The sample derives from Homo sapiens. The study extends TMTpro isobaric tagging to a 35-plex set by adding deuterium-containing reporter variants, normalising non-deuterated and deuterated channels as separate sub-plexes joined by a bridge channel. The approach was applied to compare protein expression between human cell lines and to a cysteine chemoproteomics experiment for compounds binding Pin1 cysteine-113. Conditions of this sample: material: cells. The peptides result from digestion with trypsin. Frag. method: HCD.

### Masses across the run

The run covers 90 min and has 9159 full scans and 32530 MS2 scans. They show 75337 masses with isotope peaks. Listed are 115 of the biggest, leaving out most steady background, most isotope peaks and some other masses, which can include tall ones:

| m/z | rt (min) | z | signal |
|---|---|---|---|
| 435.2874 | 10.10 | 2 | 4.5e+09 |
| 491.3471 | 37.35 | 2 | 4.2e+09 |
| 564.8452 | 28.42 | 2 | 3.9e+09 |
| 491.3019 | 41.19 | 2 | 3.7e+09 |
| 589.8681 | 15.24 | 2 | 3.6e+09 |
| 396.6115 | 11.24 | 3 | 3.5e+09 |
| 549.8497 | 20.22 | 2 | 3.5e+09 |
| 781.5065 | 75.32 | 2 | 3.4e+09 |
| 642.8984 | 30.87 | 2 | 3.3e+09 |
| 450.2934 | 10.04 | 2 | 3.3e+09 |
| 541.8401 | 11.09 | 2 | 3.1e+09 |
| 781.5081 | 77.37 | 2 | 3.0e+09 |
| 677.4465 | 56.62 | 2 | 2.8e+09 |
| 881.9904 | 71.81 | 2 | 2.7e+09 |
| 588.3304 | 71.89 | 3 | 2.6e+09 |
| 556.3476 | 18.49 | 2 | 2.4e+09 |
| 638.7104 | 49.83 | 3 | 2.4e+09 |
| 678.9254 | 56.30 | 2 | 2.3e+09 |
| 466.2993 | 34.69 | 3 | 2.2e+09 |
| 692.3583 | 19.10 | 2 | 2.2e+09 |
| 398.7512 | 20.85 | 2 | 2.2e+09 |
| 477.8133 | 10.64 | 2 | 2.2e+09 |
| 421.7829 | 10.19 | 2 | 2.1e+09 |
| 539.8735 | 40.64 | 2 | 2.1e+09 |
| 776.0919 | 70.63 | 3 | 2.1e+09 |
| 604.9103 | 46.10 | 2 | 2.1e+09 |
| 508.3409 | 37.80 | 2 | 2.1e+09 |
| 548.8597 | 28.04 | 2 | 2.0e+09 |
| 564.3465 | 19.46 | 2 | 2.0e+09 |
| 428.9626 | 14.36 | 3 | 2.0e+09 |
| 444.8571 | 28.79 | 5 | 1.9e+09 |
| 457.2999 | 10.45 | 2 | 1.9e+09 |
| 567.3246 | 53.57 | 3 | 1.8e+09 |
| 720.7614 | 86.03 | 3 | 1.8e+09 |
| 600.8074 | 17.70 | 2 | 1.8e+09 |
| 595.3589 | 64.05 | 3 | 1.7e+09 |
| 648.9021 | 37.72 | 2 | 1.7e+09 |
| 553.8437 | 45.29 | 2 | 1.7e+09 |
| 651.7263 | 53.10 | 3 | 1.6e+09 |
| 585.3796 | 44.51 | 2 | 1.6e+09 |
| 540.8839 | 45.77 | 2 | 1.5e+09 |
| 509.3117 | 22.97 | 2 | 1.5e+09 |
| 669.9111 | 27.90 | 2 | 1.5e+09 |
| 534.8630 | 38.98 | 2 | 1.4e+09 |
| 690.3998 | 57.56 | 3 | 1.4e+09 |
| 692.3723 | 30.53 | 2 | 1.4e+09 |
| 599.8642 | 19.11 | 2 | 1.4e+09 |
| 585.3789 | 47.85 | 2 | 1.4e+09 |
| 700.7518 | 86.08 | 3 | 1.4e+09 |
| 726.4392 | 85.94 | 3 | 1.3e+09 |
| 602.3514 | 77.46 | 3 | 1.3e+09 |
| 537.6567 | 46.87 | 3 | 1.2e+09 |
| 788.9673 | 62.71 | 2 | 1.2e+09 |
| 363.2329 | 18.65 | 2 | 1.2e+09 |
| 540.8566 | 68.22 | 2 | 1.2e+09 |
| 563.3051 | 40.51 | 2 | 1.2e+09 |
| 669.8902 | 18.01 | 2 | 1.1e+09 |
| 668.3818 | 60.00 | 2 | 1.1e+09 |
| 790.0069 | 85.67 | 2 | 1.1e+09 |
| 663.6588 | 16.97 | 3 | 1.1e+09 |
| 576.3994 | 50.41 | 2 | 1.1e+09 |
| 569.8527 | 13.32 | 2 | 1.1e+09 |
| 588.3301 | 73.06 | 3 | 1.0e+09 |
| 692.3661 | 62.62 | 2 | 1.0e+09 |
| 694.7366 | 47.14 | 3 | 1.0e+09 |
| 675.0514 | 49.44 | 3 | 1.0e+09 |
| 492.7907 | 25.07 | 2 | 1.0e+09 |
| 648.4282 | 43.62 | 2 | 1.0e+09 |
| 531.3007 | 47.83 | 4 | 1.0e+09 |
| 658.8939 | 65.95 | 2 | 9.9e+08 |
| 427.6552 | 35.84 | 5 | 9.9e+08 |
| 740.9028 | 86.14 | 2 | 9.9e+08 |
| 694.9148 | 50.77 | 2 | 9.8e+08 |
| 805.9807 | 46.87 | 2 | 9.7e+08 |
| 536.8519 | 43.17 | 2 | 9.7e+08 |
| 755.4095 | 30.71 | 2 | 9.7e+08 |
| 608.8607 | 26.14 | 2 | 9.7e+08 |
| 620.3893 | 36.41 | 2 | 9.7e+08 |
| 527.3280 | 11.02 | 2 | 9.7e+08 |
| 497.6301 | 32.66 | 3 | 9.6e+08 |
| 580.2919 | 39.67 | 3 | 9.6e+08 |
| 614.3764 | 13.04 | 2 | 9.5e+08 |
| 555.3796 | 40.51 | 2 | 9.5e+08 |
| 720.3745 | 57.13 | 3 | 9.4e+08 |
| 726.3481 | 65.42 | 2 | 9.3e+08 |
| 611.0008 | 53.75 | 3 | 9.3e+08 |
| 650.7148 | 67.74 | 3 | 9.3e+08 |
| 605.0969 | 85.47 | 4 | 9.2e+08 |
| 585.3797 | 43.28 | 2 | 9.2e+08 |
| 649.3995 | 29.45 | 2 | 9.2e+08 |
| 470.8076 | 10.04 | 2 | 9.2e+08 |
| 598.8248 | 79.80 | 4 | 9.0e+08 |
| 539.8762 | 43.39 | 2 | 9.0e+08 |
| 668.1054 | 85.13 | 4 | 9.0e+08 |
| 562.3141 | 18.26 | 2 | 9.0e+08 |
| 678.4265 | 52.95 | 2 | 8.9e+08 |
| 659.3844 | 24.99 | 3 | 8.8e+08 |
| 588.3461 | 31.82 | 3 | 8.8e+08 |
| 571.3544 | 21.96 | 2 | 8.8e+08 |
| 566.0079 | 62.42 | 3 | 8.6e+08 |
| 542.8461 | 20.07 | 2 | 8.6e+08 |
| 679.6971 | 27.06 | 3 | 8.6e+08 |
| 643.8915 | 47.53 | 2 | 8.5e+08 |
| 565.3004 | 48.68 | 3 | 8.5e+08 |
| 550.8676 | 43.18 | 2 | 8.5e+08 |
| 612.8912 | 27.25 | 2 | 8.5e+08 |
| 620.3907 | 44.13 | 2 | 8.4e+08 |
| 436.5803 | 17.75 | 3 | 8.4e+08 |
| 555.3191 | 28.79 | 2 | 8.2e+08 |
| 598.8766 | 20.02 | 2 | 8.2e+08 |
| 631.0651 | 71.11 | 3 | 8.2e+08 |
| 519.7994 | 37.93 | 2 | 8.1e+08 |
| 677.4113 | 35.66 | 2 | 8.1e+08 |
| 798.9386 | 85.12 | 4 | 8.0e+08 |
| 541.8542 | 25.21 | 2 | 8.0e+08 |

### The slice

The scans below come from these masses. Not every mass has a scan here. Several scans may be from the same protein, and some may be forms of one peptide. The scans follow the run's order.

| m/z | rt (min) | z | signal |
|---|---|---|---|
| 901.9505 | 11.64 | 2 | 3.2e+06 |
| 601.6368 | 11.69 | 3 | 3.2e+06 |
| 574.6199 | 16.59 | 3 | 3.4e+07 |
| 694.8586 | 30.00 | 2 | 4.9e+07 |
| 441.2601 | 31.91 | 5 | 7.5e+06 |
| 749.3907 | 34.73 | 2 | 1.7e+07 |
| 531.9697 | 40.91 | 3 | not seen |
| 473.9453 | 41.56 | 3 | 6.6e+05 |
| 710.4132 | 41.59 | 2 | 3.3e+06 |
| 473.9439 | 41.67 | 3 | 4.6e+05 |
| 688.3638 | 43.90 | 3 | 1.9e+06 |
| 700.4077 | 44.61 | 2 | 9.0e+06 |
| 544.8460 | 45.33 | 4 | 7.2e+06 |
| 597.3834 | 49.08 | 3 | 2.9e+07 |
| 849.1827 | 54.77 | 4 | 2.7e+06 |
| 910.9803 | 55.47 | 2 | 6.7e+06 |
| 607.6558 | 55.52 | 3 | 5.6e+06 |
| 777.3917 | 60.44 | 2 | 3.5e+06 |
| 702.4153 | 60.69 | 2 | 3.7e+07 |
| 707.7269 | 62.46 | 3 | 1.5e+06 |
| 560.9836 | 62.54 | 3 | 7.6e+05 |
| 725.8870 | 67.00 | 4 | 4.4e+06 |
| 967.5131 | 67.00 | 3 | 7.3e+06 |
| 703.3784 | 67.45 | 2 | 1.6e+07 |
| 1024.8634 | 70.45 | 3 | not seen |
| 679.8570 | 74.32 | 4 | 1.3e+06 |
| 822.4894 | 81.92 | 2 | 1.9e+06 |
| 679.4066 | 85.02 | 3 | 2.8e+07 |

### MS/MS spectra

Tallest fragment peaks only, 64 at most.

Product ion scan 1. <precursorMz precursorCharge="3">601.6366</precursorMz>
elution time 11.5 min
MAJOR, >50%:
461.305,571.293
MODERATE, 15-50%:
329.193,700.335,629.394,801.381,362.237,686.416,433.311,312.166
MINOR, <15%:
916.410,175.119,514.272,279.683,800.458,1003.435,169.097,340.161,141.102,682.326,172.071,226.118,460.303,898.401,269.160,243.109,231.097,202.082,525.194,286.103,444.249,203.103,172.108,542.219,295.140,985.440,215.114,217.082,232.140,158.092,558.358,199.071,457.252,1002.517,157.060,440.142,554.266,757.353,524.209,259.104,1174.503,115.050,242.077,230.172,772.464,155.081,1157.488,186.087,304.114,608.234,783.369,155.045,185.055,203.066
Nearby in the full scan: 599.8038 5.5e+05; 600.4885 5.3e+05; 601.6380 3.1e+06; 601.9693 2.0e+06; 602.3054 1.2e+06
Interpretation: (tmtpro)-GVPAGNSDTEGGQPGR (near certain)
From: Apoptotic chromatin condensation inducer in the nucleus (ACIN1, Q9UKV3)
Assignments:
115.050  int(GG)
141.102  int(PA-CO)
155.081  int(PG)
158.092  y1-NH3
169.097  int(PA)
172.071  int(GN)
175.119  y1
185.055  int(SD-H2O)
186.087  int(GQ)
199.071  int(DT-H2O)
202.082  int(NS)
203.066  int(SD)
203.103  int(TE-CO)
215.114  y2-NH3
217.082  int(DT)
226.118  int(QP)
231.097  int(TE)
232.140  y2
243.109  int(AGN)
259.104  int(GNS)
286.103  int(SDT-H2O)
304.114  int(SDT)
312.166  y3-NH3
329.193  y3
340.161  int(PAGN)
362.237  b1
433.311  a2
457.252  y4
461.305  b2
514.272  y5
542.219  int(PAGNSD)
554.266  y6-NH3
558.358  b3
571.293  y6
629.394  b4
682.326  y7-H2O
686.416  b5
700.335  y7
772.464  a6
783.369  y8-H2O
800.458  b6
801.381  y8
898.401  y9-H2O
916.410  y9
985.440  y10-H2O
1002.517  b8
1003.435  y10
1157.488  y12-NH3
1174.503  y12

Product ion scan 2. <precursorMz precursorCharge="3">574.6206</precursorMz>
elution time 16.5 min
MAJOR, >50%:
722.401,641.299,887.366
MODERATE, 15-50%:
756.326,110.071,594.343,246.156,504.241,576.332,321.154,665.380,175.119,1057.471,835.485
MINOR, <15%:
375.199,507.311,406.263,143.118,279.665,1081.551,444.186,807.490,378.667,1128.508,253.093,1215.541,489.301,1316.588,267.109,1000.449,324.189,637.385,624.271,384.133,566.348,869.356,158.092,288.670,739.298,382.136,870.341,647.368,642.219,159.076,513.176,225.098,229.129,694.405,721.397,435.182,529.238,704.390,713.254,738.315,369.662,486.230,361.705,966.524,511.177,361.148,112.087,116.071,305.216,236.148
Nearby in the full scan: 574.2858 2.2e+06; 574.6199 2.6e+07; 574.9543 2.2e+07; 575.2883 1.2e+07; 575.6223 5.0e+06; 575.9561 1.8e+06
Interpretation: (tmtpro)-TTSAGIMDHEEAR (near certain)
From: Small ribosomal subunit protein uS8 (RPS15A, P62244)
Assignments:
110.071  immonium H
112.087  immonium R-NH3
158.092  y1-NH3
159.076  int(SA)
175.119  y1
225.098  int(DH-CO)
229.129  y2-NH3
246.156  y2
253.093  int(DH)
267.109  int(HE)
305.216  whole tag
321.154  y5(2+)
369.662  y6-H2O(2+)
375.199  y3
378.667  y6(2+)
382.136  int(DHE)
384.133  int(MDH)
406.263  b1
435.182  y7-H2O(2+)
444.186  y7(2+)
486.230  y4-H2O
489.301  b2-H2O
504.241  y4
507.311  b2
511.177  int(DHEE)
513.176  int(MDHE)
529.238  y9(2+)
566.348  a3
576.332  b3-H2O
594.343  b3
624.271  y5-NH3
637.385  a4
641.299  y5
647.368  b4-H2O
665.380  b4
694.405  a5
704.390  b5-H2O
722.401  b5
738.315  y6-H2O
739.298  y6-NH3
756.326  y6
807.490  a6
835.485  b6
869.356  y7-H2O
870.341  y7-NH3
887.366  y7
966.524  b7
1000.449  y8
1057.471  y9
1081.551  b8
1128.508  y10
1215.541  y11
1316.588  y12

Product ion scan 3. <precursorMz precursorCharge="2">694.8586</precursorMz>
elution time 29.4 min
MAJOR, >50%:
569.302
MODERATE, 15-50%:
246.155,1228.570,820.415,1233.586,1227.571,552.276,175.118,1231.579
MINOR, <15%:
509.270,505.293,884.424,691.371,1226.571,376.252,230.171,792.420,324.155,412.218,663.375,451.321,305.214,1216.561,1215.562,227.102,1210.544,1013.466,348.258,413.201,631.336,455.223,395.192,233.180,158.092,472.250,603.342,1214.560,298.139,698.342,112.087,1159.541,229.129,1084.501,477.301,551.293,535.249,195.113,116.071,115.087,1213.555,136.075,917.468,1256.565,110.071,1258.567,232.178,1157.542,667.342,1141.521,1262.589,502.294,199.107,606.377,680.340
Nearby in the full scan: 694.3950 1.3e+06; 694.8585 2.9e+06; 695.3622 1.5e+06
Interpretation: (tmtpro)-AEWEPPEAR (near certain)
From: Xaa-Arg dipeptidase (PM20D2, Q8IYS1)
Assignments:
112.087  immonium R-NH3
158.092  y1-NH3
175.118  y1
195.113  int(PP)
199.107  int(EP-CO)
227.102  int(EP)
229.129  y2-NH3
246.155  y2
298.139  int(PEA)
305.214  whole tag
324.155  int(EPP)
348.258  a1
376.252  b1
395.192  int(PPEA)
455.223  y4-NH3
472.250  y4
477.301  a2
505.293  b2
551.293  y5-H2O
552.276  y5-NH3
569.302  y5
663.375  a3
680.340  y6-H2O
691.371  b3
698.342  y6
792.420  a4
820.415  b4
884.424  y7
917.468  b5
1013.466  y8

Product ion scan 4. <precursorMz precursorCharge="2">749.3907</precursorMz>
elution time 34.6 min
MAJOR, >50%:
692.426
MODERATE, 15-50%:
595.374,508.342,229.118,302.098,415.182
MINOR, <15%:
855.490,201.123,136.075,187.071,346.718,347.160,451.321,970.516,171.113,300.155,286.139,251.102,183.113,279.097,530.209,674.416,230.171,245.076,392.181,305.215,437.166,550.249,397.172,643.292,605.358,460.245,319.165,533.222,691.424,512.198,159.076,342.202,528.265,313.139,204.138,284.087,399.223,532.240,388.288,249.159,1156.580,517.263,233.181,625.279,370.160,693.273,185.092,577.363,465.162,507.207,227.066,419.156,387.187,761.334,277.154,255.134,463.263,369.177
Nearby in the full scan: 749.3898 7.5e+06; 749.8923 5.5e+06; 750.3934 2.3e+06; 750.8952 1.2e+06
Interpretation: LDLGEDYPSGK(tmtpro) (near certain)
From: ATP-dependent RNA helicase DHX15 (DHX15, O43143)
Assignments:
136.075  immonium Y
159.076  int(GE-CO)
171.113  int(LG)
185.092  int(PS)
187.071  int(GE)
201.123  a2
227.066  int(ED-H2O)
229.118  b2
245.076  int(ED)
251.102  int(DY-CO)
279.097  int(DY)
284.087  int(GED-H2O)
286.139  int(DLG)
300.155  int(LGE)
302.098  int(GED)
305.215  whole tag
342.202  b3
399.223  b4
415.182  int(DLGE)
451.321  y1
465.162  int(GEDY)
508.342  y2
528.265  b5
577.363  y3-H2O
595.374  y3
625.279  b6-H2O
643.292  b6
674.416  y4-H2O
692.426  y4
855.490  y5
970.516  y6
1156.580  y8

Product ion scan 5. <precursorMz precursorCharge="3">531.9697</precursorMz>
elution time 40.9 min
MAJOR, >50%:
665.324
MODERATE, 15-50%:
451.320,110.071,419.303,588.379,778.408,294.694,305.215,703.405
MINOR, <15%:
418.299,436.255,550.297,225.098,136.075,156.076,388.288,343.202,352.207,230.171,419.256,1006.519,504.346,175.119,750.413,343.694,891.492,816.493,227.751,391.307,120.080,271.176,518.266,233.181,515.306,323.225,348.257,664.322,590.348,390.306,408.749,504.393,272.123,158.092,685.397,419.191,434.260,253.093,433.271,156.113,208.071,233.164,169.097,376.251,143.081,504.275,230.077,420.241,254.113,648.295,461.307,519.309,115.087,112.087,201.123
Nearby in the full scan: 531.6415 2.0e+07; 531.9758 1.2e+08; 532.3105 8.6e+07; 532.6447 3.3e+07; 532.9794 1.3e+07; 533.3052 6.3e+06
Interpretation: (tmtpro)-MNDILN(deam)HK(tmtpro) (near certain)
From: Bleomycin hydrolase (BLMH, Q13867)
Assignments:
110.071  immonium H
225.098  int(N(deam)H-CO)
230.077  int(ND)
253.093  int(N(deam)H)
294.694  y2(2+)
305.215  whole tag
343.694  y3-NH3(2+)
352.207  y3(2+)
408.749  y4(2+)
436.255  b1
451.320  y1
550.297  b2
588.379  y2
648.295  b3-NH3
665.324  b3
685.397  y3-H2O
703.405  y3
750.413  a4
778.408  b4
816.493  y4
891.492  b5
1006.519  b6

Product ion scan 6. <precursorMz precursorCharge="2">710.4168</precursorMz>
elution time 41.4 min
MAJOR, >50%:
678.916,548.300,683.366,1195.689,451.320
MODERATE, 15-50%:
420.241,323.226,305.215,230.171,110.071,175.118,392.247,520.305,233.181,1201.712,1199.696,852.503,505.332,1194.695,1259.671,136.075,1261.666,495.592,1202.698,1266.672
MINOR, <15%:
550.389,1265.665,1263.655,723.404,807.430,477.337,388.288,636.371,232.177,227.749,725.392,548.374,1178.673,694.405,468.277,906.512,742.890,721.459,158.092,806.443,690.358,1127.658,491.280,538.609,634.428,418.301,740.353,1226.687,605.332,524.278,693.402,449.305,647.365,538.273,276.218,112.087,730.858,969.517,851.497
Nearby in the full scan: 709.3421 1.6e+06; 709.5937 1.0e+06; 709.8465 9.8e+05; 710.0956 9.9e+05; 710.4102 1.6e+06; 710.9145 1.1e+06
Interpretation: (tmtpro)-SIMSM(ox)VK(tmtpro) (very likely)
From: Protein O-GlcNAcase (OGA, O60502)
Assignments:
305.215  whole tag
392.247  b1
451.320  y1
477.337  a2
505.332  b2
550.389  y2
636.371  b3
723.404  b4
806.443  b5-CH4SO
851.497  y5-CH4SO
969.517  b6

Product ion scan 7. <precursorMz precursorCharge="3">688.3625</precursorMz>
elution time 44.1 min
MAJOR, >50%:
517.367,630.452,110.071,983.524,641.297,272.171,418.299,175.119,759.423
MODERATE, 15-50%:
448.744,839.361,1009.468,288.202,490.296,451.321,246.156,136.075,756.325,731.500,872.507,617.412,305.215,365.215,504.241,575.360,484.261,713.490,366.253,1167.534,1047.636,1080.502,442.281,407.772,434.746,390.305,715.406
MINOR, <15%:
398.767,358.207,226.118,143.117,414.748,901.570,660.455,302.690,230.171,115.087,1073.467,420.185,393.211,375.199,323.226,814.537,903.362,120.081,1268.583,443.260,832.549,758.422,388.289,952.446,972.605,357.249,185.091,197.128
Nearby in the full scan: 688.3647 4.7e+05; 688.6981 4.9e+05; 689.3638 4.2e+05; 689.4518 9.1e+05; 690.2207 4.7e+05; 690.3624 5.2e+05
Compared with scan 2, the neutral mass is about 341.23 Da heavier. The peaks in common include that scan's y1, y2, y3, y4, y5 and y6.
Interpretation: (tmtpro)-IVLTTSAGIM(ox)DHEEAR (near certain)
From: Small ribosomal subunit protein uS8 (RPS15A, P62244)
Assignments:
110.071  immonium H
175.119  y1
246.156  y2
305.215  whole tag
375.199  y3
390.305  a1
418.299  b1
504.241  y4
517.367  b2
630.452  b3
641.297  y5
713.490  b4-H2O
731.500  b4
756.325  y6
814.537  b5-H2O
832.549  b5
839.361  y7-CH4SO
901.570  b6-H2O
903.362  y7
952.446  y8-CH4SO
972.605  b7-H2O
1009.468  y9-CH4SO
1047.636  b8
1073.467  y9
1080.502  y10-CH4SO
1167.534  y11-CH4SO
1268.583  y12-CH4SO

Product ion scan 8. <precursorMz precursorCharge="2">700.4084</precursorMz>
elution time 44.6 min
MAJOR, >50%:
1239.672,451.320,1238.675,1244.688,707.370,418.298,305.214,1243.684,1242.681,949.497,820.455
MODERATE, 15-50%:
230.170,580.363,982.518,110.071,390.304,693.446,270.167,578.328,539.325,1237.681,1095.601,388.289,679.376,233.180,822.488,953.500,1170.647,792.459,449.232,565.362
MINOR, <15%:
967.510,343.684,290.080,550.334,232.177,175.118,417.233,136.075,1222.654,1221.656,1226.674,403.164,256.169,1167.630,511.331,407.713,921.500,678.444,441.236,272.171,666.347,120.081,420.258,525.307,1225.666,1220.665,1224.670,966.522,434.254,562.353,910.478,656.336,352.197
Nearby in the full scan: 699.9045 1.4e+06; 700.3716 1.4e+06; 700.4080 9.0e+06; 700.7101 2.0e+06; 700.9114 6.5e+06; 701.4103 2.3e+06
Interpretation: unassigned

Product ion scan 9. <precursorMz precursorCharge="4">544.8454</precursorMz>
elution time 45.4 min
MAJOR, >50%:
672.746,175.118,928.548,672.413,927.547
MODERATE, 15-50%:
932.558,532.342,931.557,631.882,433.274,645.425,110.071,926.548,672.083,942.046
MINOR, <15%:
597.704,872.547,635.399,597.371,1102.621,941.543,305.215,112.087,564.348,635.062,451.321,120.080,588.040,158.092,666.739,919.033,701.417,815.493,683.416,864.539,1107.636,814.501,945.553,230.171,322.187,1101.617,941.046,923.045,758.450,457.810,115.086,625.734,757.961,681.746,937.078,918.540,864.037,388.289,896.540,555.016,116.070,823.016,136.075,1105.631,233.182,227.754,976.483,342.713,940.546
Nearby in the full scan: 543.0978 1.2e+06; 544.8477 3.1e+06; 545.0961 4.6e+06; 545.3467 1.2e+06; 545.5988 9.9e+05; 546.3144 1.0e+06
Interpretation: (tmtpro)-QVLIRPC(cam)SK(tmtpro)VIVR (near certain)
From: Small ribosomal subunit protein uS8 (RPS15A, P62244)
Assignments:
112.087  immonium R-NH3
158.092  y1-NH3
175.118  y1
305.215  whole tag
433.274  b1
457.810  b5(2+)
532.342  b2
564.348  b9(3+)
597.371  b10(3+)
597.704  b10(3+)+i
631.882  y8(2+)
635.062  b11(3+)
635.399  b11(3+)+i
645.425  b3
701.417  y9-NH3(2+)
757.961  y10-NH3(2+)
814.501  y11-NH3(2+)
823.016  y11(2+)
864.037  y12-NH3(2+)
864.539  y12-NH3(2+)+i
872.547  y12(2+)

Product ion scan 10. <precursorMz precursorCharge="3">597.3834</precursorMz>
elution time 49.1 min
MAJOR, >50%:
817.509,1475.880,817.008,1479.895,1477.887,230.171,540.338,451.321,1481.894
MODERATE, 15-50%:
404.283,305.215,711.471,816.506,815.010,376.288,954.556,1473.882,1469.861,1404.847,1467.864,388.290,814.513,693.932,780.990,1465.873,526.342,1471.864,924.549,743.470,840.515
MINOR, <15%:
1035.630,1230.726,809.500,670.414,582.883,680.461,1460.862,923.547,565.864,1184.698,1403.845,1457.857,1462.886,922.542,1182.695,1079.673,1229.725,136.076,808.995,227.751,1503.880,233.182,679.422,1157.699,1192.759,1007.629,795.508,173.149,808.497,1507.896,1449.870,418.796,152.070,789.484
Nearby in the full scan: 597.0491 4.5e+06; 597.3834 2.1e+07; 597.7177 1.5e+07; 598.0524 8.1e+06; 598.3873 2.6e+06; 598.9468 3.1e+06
Interpretation: (tmtpro)-VK(tmtpro)NELFK(tmtpro) (near certain)
From: Hydroxyacyl-coenzyme A dehydrogenase, mitochondrial (HADH, Q16836)
Assignments:
305.215  whole tag
376.288  a1
404.283  b1
418.796  b2(2+)
451.321  y1
540.338  b4(2+)
670.414  b6(2+)
693.932  y6(2+)
711.471  y3
789.484  int(K(tmtpro)NEL)
840.515  y4
954.556  y5
1079.673  b4
1192.759  b5

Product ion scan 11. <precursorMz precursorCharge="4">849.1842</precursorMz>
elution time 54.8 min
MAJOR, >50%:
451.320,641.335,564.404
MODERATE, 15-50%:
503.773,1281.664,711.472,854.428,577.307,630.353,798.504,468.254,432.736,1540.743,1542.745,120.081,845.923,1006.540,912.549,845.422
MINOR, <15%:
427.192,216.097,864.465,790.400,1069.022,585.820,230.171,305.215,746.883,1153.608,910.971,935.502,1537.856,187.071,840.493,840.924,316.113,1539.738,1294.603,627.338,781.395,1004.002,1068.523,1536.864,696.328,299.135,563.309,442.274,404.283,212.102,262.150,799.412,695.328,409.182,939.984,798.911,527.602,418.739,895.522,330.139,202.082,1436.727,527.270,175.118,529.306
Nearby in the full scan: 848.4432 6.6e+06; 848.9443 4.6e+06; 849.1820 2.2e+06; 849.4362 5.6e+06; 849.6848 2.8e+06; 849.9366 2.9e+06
Interpretation: (tmtpro)-HSTPHAAFQPNSQIGEEMSQNSFIK(tmtpro) (near certain)
From: Apoptotic chromatin condensation inducer in the nucleus (ACIN1, Q9UKV3)
Assignments:
120.081  immonium F
187.071  int(GE)
202.082  int(NS)
212.102  int(PN)
216.097  int(SQ)
299.135  int(PNS)
305.215  whole tag
316.113  int(GEE)
330.139  int(NSQ)
427.192  int(QPNS)
432.736  b5(2+)
442.274  b1
451.320  y1
468.254  b6(2+)
503.773  b7(2+)
527.270  b12(3+)
527.602  b12(3+)+i
529.306  b2
564.404  y2
577.307  b8(2+)
630.353  b3
641.335  b9(2+)
711.472  y3
746.883  b11(2+)
781.395  b12-H2O(2+)
790.400  b12(2+)
798.504  y4
845.422  b13-H2O(2+)
845.923  b13-NH3(2+)
854.428  b13(2+)
864.465  b5
895.522  y5-NH3
910.971  b14(2+)
912.549  y5
935.502  b6
1004.002  b16(2+)
1006.540  b7
1068.523  b17(2+)
1069.022  b17(2+)+i
1153.608  b8
1281.664  b9

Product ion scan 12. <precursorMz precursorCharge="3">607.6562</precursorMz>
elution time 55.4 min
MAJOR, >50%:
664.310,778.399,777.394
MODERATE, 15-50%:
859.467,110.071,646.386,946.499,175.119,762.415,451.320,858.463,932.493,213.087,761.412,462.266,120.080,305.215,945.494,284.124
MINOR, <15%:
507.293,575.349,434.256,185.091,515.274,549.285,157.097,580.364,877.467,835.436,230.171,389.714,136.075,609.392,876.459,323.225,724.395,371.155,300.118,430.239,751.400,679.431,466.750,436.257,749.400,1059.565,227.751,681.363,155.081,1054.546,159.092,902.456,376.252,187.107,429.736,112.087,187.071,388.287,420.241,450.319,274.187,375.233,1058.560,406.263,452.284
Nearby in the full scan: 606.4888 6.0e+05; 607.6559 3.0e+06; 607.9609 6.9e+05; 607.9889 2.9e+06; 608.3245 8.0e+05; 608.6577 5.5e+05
Interpretation: (tmtpro)-EDDLVSPDALSTVR (near certain)
From: Paladin (PALD1, Q9ULE6)
Assignments:
112.087  immonium R-NH3
175.119  y1
274.187  y2
284.124  int(PDA)
300.118  int(SPD)
305.215  whole tag
371.155  int(SPDA)
375.233  y3
406.263  a1
429.736  y8(2+)
434.256  b1
462.266  y4
549.285  b2
575.349  y5
646.386  y6
664.310  b3
749.400  a4
761.412  y7
777.394  b4
858.463  y8
876.459  b5
945.494  y9

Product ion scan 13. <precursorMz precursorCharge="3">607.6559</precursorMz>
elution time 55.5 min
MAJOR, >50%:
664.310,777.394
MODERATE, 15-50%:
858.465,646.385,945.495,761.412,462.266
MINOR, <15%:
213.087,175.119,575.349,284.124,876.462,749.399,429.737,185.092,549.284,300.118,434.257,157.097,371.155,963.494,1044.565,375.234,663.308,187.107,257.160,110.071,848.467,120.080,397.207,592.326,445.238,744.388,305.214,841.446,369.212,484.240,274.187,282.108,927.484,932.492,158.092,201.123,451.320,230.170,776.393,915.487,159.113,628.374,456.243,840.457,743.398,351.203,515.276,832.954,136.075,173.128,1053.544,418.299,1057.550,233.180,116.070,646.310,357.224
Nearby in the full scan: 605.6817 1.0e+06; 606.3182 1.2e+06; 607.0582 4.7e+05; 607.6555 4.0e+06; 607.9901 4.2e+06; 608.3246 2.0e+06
The same precursor as scan 12 and at about the same time. Shared peaks include scan 12's y3, y4, y5, y6, y7, y8, y8(2+) and y9.
Interpretation: (tmtpro)-EDDLVSPDALSTVR (near certain)
From: Paladin (PALD1, Q9ULE6)
Assignments:
157.097  int(SP-CO)
158.092  y1-NH3
159.113  int(VS-CO)
173.128  int(LS-CO)
175.119  y1
185.092  int(SP)
187.107  int(VS)
201.123  int(LS)
213.087  int(PD)
257.160  y2-NH3
274.187  y2
282.108  int(SPD-H2O)
284.124  int(PDA)
300.118  int(SPD)
305.214  whole tag
357.224  y3-H2O
371.155  int(SPDA)
375.234  y3
397.207  int(PDAL)
429.737  y8(2+)
434.257  b1
445.238  y4-NH3
462.266  y4
484.240  int(PDALS)
549.284  b2
575.349  y5
628.374  y6-H2O
646.385  y6
664.310  b3
743.398  y7-H2O
744.388  y7-NH3
749.399  a4
761.412  y7
777.394  b4
840.457  y8-H2O
841.446  y8-NH3
848.467  a5
858.465  y8
876.462  b5
927.484  y9-H2O
945.495  y9
963.494  b6
1044.565  y10

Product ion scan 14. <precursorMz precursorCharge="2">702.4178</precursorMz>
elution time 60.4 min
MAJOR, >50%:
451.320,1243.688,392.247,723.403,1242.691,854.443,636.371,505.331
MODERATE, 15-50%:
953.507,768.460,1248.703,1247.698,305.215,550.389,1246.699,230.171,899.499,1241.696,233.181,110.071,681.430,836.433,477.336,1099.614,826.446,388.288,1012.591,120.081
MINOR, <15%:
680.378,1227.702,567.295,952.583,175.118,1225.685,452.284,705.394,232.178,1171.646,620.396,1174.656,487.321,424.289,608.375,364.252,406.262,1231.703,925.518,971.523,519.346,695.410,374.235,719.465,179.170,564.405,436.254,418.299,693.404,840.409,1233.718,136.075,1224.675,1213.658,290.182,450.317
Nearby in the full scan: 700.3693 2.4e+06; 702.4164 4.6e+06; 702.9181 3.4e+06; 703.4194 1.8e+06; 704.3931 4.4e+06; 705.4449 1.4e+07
Compared with scan 6, this peptide measures about 16.00 Da lighter. The peaks in common include that scan's b1, b2, b3, b4, y1 and y2. Moved by the same mass: that scan's b6 to 953.507.
Interpretation: (tmtpro)-SIMSMVK(tmtpro) (near certain)
From: Protein O-GlcNAcase (OGA, O60502)
Assignments:
305.215  whole tag
364.252  a1
392.247  b1
451.320  y1
477.336  a2
487.321  b2-H2O
505.331  b2
550.389  y2
608.375  a3
636.371  b3
681.430  y3
693.404  p-H2O(2+)
695.410  a4
705.394  b4-H2O
723.403  b4
768.460  y4
826.446  a5
836.433  b5-H2O
854.443  b5
899.499  y5
925.518  a6
953.507  b6
1012.591  y6

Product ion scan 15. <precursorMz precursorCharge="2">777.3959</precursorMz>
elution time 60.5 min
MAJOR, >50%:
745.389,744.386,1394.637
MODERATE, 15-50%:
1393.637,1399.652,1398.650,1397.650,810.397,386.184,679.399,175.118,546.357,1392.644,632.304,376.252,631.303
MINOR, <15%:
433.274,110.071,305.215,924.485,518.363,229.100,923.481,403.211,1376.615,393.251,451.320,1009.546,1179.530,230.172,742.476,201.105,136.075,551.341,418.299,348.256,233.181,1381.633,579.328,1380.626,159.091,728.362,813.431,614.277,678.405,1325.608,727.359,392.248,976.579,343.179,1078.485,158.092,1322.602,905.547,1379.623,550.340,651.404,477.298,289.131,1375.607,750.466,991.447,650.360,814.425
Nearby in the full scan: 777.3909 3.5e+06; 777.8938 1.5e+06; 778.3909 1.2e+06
Interpretation: (tmtpro)-ATSMDLPMPMR (near certain)
From: Histone-lysine N-methyltransferase 2A (KMT2A, Q03164)
Assignments:
158.092  y1-NH3
175.118  y1
289.131  y2-NH3
305.215  whole tag
348.256  a1
376.252  b1
386.184  y3-NH3
403.211  y3
477.298  b2
614.277  y5-NH3
631.303  y5
727.359  y6-NH3
744.386  y6
810.397  b5
923.481  b6
924.485  b6+i

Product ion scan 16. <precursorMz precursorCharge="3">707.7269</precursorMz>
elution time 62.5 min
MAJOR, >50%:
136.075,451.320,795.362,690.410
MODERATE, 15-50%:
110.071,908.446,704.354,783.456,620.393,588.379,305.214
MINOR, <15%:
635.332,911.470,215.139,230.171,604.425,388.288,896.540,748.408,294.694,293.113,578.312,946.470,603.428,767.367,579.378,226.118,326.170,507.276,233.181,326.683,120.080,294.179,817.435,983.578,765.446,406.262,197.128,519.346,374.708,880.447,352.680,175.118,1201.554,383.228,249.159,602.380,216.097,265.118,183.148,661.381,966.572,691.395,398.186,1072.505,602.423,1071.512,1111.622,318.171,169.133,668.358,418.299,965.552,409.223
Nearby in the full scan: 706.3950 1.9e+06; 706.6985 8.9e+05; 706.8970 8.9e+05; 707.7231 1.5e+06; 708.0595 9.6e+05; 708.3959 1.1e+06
Interpretation: (tmtpro)-TLTYLSQVYC(cam)HK(tmtpro) (near certain)
From: GPI-N-acetylgalactosamine transferase PGAP4 (PGAP4, Q9BRR3)
Assignments:
110.071  immonium H
136.075  immonium Y
197.128  int(LT-H2O)
215.139  int(LT)
216.097  int(SQ)
265.118  int(TY)
294.694  y2(2+)
305.214  whole tag
374.708  y3(2+)
406.262  b1
451.320  y1
519.346  b2
588.379  y2
602.380  b3-H2O
620.393  b3
748.408  y3
765.446  b4-H2O
783.456  b4
896.540  b5
911.470  y4
965.552  b6-H2O
983.578  b6
1111.622  b7

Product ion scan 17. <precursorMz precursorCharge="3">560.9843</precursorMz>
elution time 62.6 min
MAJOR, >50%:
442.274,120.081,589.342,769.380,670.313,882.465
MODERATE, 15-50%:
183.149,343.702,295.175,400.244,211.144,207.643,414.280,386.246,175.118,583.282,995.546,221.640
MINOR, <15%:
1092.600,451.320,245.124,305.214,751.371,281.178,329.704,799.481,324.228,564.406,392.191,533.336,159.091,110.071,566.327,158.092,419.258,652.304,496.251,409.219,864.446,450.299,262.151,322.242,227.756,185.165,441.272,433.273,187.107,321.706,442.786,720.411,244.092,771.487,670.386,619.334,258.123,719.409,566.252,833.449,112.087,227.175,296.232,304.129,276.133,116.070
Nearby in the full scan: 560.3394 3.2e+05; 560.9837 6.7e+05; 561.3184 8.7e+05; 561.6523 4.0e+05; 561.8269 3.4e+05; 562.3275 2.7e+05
Interpretation: (tmtpro)-HFPLLVSSSFSR (near certain)
From: Macrophage-stimulating protein receptor (MST1R, Q04912)
Assignments:
110.071  immonium H
112.087  immonium R-NH3
120.081  immonium F
158.092  y1-NH3
175.118  y1
183.149  int(PL-CO)
187.107  int(VS)
211.144  int(PL)
221.640  b1(2+)
227.175  int(LL)
245.124  y2-NH3
262.151  y2
295.175  b2(2+)
305.214  whole tag
324.228  int(PLL)
343.702  b3(2+)
392.191  y3-NH3
400.244  b4(2+)
409.219  y3
414.280  a1
442.274  b1
496.251  y4
566.252  y5-NH3
583.282  y5
589.342  b2
652.304  y6-H2O
670.313  y6
751.371  y7-H2O
769.380  y7
771.487  a4
799.481  b4
864.446  y8-H2O
882.465  y8
995.546  y9
1092.600  y10

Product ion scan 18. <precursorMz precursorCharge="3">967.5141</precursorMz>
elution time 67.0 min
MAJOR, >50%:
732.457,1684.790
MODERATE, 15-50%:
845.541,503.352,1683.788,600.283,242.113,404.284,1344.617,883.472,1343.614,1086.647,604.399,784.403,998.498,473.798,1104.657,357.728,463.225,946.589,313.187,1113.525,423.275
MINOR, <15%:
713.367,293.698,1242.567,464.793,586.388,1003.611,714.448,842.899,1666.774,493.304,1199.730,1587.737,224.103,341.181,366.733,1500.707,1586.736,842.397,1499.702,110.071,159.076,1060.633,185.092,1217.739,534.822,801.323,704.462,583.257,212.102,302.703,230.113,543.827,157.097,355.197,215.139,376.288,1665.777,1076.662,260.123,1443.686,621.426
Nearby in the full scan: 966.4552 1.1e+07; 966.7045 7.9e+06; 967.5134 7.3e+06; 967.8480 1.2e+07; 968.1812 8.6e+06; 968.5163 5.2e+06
Interpretation: (tmtpro)-VVTQLTGTLPSGVTEDDVAIHSNSR (near certain)
From: BCAS3 microtubule associated cell migration factor (BCAS3, Q9H6U6)
Assignments:
110.071  immonium H
157.097  int(GV)
159.076  int(TG)
185.092  int(PS)
212.102  int(TQ-H2O)
215.139  int(LT)
224.103  int(PSG-H2O)
230.113  int(TQ)
242.113  int(PSG)
260.123  int(TGT)
341.181  int(PSGV)
355.197  int(LPSG)
376.288  a1
404.284  b1
463.225  y4
503.352  b2
583.257  y5-NH3
586.388  b3-H2O
600.283  y5
604.399  b3
704.462  a4
713.367  y6
714.448  b4-H2O
732.457  b4
784.403  y7
842.397  y16(2+)
842.899  y16(2+)+i
845.541  b5
883.472  y8
946.589  b6
998.498  y9
1003.611  b7
1076.662  a8
1086.647  b8-H2O
1104.657  b8
1113.525  y10
1199.730  b9-H2O
1217.739  b9
1242.567  y11
1343.614  y12
1344.617  y12+i
1499.702  y14
1500.707  y14+i
1586.736  y15
1587.737  y15+i
1665.777  y16-H2O
1666.774  y16-NH3
1683.788  y16
1684.790  y16+i

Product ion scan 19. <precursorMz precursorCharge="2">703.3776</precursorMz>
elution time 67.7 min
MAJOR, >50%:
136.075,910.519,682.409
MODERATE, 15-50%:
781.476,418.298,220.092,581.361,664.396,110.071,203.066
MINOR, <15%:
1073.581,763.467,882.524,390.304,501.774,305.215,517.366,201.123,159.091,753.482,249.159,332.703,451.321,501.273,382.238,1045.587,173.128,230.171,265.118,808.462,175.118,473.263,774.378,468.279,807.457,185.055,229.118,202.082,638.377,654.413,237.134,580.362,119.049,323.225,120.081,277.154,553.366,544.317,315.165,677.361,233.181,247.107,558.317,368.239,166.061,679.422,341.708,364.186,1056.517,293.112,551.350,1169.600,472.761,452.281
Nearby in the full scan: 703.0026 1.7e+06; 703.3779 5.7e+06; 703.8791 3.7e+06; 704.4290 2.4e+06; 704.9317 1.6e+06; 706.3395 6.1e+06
Interpretation: (tmtpro)-LYTVEYLSN (near certain)
From: Bleomycin hydrolase (BLMH, Q13867)
Assignments:
136.075  immonium Y
173.128  int(TV-CO)
201.123  int(TV)
202.082  y2-H2O
203.066  y2-NH3
220.092  y2
229.118  int(VE)
247.107  int(YT-H2O)
249.159  int(YL-CO)
265.118  int(YT)
277.154  int(YL)
293.112  int(EY)
305.215  whole tag
315.165  y3-H2O
364.186  int(YTV)
390.304  a1
418.298  b1
553.366  a2
581.361  b2
654.413  a3
664.396  b3-H2O
682.409  b3
753.482  a4
763.467  b4-H2O
781.476  b4
882.524  a5
910.519  b5
1045.587  a6
1073.581  b6

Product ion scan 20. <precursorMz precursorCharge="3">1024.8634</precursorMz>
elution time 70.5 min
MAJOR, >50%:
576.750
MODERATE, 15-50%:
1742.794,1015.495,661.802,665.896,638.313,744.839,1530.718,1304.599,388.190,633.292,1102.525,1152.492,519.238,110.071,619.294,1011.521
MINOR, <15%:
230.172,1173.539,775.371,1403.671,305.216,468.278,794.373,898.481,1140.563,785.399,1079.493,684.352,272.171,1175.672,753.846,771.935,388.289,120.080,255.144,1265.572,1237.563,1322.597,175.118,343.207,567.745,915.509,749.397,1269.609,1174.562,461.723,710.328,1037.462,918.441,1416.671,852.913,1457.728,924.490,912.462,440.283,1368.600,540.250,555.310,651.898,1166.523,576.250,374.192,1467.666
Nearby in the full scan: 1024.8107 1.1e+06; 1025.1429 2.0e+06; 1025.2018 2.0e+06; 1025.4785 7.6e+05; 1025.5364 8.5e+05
Interpretation: (tmtpro)-YSETLK(tmtpro)PDNFEESGYTFIAPR (near certain)
From: Voltage-dependent calcium channel subunit alpha-2/delta-1 (CACNA2D1, P54289)
Assignments:
120.080  immonium F
175.118  y1
255.144  y2-NH3
272.171  y2
305.216  whole tag
343.207  y3
440.283  a1
468.278  b1
555.310  b2
665.896  b6(2+)
684.352  b3
771.935  b8(2+)
785.399  b4
898.481  b5
924.490  y8
1011.521  y9
1140.563  y10
1269.609  y11
1416.671  y12
1530.718  y13
1742.794  y15

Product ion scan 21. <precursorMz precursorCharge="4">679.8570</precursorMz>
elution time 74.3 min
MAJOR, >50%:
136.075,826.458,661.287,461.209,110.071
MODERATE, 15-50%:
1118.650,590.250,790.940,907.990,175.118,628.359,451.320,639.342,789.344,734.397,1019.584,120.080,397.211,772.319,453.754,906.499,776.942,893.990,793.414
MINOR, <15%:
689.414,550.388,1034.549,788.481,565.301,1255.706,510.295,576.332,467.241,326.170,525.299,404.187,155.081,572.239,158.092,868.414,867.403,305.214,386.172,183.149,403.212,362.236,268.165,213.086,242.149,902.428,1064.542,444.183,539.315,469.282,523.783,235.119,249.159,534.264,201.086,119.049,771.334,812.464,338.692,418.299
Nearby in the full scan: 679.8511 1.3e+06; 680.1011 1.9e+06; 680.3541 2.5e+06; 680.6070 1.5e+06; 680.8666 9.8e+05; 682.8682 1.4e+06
Interpretation: (tmtpro)-GYNPGLLVHPDLAYLQAEGGGDR (near certain)
From: Nuclear factor NF-kappa-B p105 subunit (NFKB1, P19838)
Assignments:
110.071  immonium H
136.075  immonium Y
155.081  int(PG)
158.092  y1-NH3
175.118  y1
201.086  int(AE)
213.086  int(PD)
235.119  int(HP)
242.149  int(LQ)
268.165  int(PGL)
305.214  whole tag
326.170  int(PDL)
362.236  b1
386.172  y4-H2O
404.187  y4
444.183  y5-NH3
461.209  y5
525.299  b2
572.239  y6-H2O
590.250  y6
628.359  b9(2+)
639.342  b3
661.287  y7
734.397  b11(2+)
771.334  y8-H2O
772.319  y8-NH3
789.344  y8
790.940  b12(2+)
793.414  b5
826.458  b13(2+)
902.428  y9
906.499  b6
907.990  b14(2+)
1019.584  b7
1118.650  b8
1255.706  b9

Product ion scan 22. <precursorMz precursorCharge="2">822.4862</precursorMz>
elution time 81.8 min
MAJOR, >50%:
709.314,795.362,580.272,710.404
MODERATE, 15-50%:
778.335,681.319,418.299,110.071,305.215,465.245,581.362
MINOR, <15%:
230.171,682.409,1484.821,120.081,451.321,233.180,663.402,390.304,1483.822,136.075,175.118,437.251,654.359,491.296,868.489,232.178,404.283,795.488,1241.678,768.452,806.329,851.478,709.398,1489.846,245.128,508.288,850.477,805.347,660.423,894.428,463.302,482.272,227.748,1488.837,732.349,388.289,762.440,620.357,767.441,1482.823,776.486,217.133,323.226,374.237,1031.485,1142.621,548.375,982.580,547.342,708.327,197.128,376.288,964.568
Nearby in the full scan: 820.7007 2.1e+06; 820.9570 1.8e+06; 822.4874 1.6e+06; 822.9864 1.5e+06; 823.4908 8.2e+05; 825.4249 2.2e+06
Interpretation: (tmtpro)-WYITLPDK(tmtpro) (very likely)
From: AP-1 complex subunit sigma-3 (AP1S3, Q96PC3)
Assignments:
136.075  immonium Y
305.215  whole tag
451.321  y1
463.302  a1
491.296  b1
654.359  b2
663.402  y3
767.441  b3
776.486  y4
850.477  b4-H2O
868.489  b4

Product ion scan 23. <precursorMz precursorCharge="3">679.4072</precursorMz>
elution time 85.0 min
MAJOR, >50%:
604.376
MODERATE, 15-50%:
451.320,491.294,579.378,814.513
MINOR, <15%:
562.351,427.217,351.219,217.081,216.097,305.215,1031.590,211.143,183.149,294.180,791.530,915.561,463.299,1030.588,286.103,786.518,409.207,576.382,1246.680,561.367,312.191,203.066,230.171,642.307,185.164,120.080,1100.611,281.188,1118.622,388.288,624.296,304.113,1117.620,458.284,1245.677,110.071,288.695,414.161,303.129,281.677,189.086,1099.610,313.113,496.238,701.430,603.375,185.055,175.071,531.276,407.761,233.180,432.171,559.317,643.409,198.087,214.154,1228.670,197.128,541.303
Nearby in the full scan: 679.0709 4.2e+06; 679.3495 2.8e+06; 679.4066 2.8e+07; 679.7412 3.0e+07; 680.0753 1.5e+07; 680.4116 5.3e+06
Interpretation: (tmtpro)-WLPLTDSQIVQK(tmtpro) (near certain)
From: Apoptotic chromatin condensation inducer in the nucleus (ACIN1, Q9UKV3)
Assignments:
175.071  int(DS-CO)
183.149  int(LP-CO)
185.055  int(DS-H2O)
189.086  int(TD-CO)
198.087  int(SQ-H2O)
203.066  int(DS)
211.143  int(LP)
216.097  int(SQ)
217.081  int(TD)
281.677  y2-NH3(2+)
286.103  int(TDS-H2O)
294.180  int(PLT-H2O)
304.113  int(TDS)
305.215  whole tag
312.191  int(PLT)
427.217  int(PLTD)
432.171  int(TDSQ)
451.320  y1
463.299  a1
491.294  b1
561.367  y2-H2O
562.351  y2-NH3
576.382  a2
579.378  y2
604.376  b2
642.307  int(PLTDSQ)
701.430  b3
786.518  a4
791.530  y4
814.513  b4
915.561  b5
1030.588  b6
1031.590  b6+i
1099.610  b7-H2O
1100.611  b7-H2O+i
1117.620  b7
1118.622  b7+i
1245.677  b8

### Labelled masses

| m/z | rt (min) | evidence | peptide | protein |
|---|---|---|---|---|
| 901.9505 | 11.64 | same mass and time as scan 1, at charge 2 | (tmtpro)-GVPAGNSDTEGGQPGR | ACIN1 |
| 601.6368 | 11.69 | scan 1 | (tmtpro)-GVPAGNSDTEGGQPGR | ACIN1 |
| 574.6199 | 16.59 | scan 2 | (tmtpro)-TTSAGIMDHEEAR | RPS15A |
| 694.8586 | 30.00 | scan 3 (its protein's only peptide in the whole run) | (tmtpro)-AEWEPPEAR | PM20D2 (rests on one peptide) |
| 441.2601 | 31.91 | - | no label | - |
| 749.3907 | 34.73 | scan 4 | LDLGEDYPSGK(tmtpro) | DHX15 |
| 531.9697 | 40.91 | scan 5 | (tmtpro)-MNDILN(deam)HK(tmtpro) | BLMH |
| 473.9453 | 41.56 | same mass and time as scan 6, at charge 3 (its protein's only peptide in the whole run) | (tmtpro)-SIMSM(ox)VK(tmtpro) | OGA (rests on one peptide) |
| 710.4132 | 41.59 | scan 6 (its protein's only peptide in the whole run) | (tmtpro)-SIMSM(ox)VK(tmtpro) | OGA (rests on one peptide) |
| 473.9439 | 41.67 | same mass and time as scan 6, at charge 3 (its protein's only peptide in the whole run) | (tmtpro)-SIMSM(ox)VK(tmtpro) | OGA (rests on one peptide) |
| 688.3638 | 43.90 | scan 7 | (tmtpro)-IVLTTSAGIM(ox)DHEEAR | RPS15A |
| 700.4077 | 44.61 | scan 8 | no label | - |
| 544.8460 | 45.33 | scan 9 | (tmtpro)-QVLIRPC(cam)SK(tmtpro)VIVR | RPS15A |
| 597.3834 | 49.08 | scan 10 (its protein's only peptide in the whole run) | (tmtpro)-VK(tmtpro)NELFK(tmtpro) | HADH (rests on one peptide) |
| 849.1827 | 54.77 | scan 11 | (tmtpro)-HSTPHAAFQPNSQIGEEMSQNSFIK(tmtpro) | ACIN1 |
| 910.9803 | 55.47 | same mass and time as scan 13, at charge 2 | (tmtpro)-EDDLVSPDALSTVR | PALD1 |
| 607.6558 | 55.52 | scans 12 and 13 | (tmtpro)-EDDLVSPDALSTVR | PALD1 |
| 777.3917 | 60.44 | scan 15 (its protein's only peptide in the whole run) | (tmtpro)-ATSMDLPMPMR | KMT2A (rests on one peptide) |
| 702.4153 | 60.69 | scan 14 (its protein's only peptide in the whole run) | (tmtpro)-SIMSMVK(tmtpro) | OGA (rests on one peptide) |
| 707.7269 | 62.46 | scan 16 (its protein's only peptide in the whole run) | (tmtpro)-TLTYLSQVYC(cam)HK(tmtpro) | PGAP4 (rests on one peptide) |
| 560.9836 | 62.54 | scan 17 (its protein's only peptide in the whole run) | (tmtpro)-HFPLLVSSSFSR | MST1R (rests on one peptide) |
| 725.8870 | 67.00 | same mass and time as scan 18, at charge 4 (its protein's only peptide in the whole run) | (tmtpro)-VVTQLTGTLPSGVTEDDVAIHSNSR | BCAS3 (rests on one peptide) |
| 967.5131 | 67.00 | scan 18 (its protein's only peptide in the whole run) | (tmtpro)-VVTQLTGTLPSGVTEDDVAIHSNSR | BCAS3 (rests on one peptide) |
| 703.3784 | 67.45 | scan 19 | (tmtpro)-LYTVEYLSN | BLMH |
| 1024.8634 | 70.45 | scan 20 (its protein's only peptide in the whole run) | (tmtpro)-YSETLK(tmtpro)PDNFEESGYTFIAPR | CACNA2D1 (rests on one peptide) |
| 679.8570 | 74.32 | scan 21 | (tmtpro)-GYNPGLLVHPDLAYLQAEGGGDR | NFKB1 |
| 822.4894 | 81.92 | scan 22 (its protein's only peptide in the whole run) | (tmtpro)-WYITLPDK(tmtpro) | AP1S3 (rests on one peptide) |
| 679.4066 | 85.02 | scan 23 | (tmtpro)-WLPLTDSQIVQK(tmtpro) | ACIN1 |

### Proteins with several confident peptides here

- Scans 1, 11 and 23: 3 peptides of Apoptotic chromatin condensation inducer in the nucleus (ACIN1, Q9UKV3). These scans cover residues 114-138, 832-847 and 1226-1237 of its 1341 residues.
- Scans 2, 7 and 9: 3 peptides of Small ribosomal subunit protein uS8 (RPS15A, P62244). These scans cover residues 24-36 and 102-117 of its 130 residues.
- Scans 5 and 19: 2 peptides of Bleomycin hydrolase (BLMH, Q13867). These scans cover residues 177-184 and 283-291 of its 455 residues.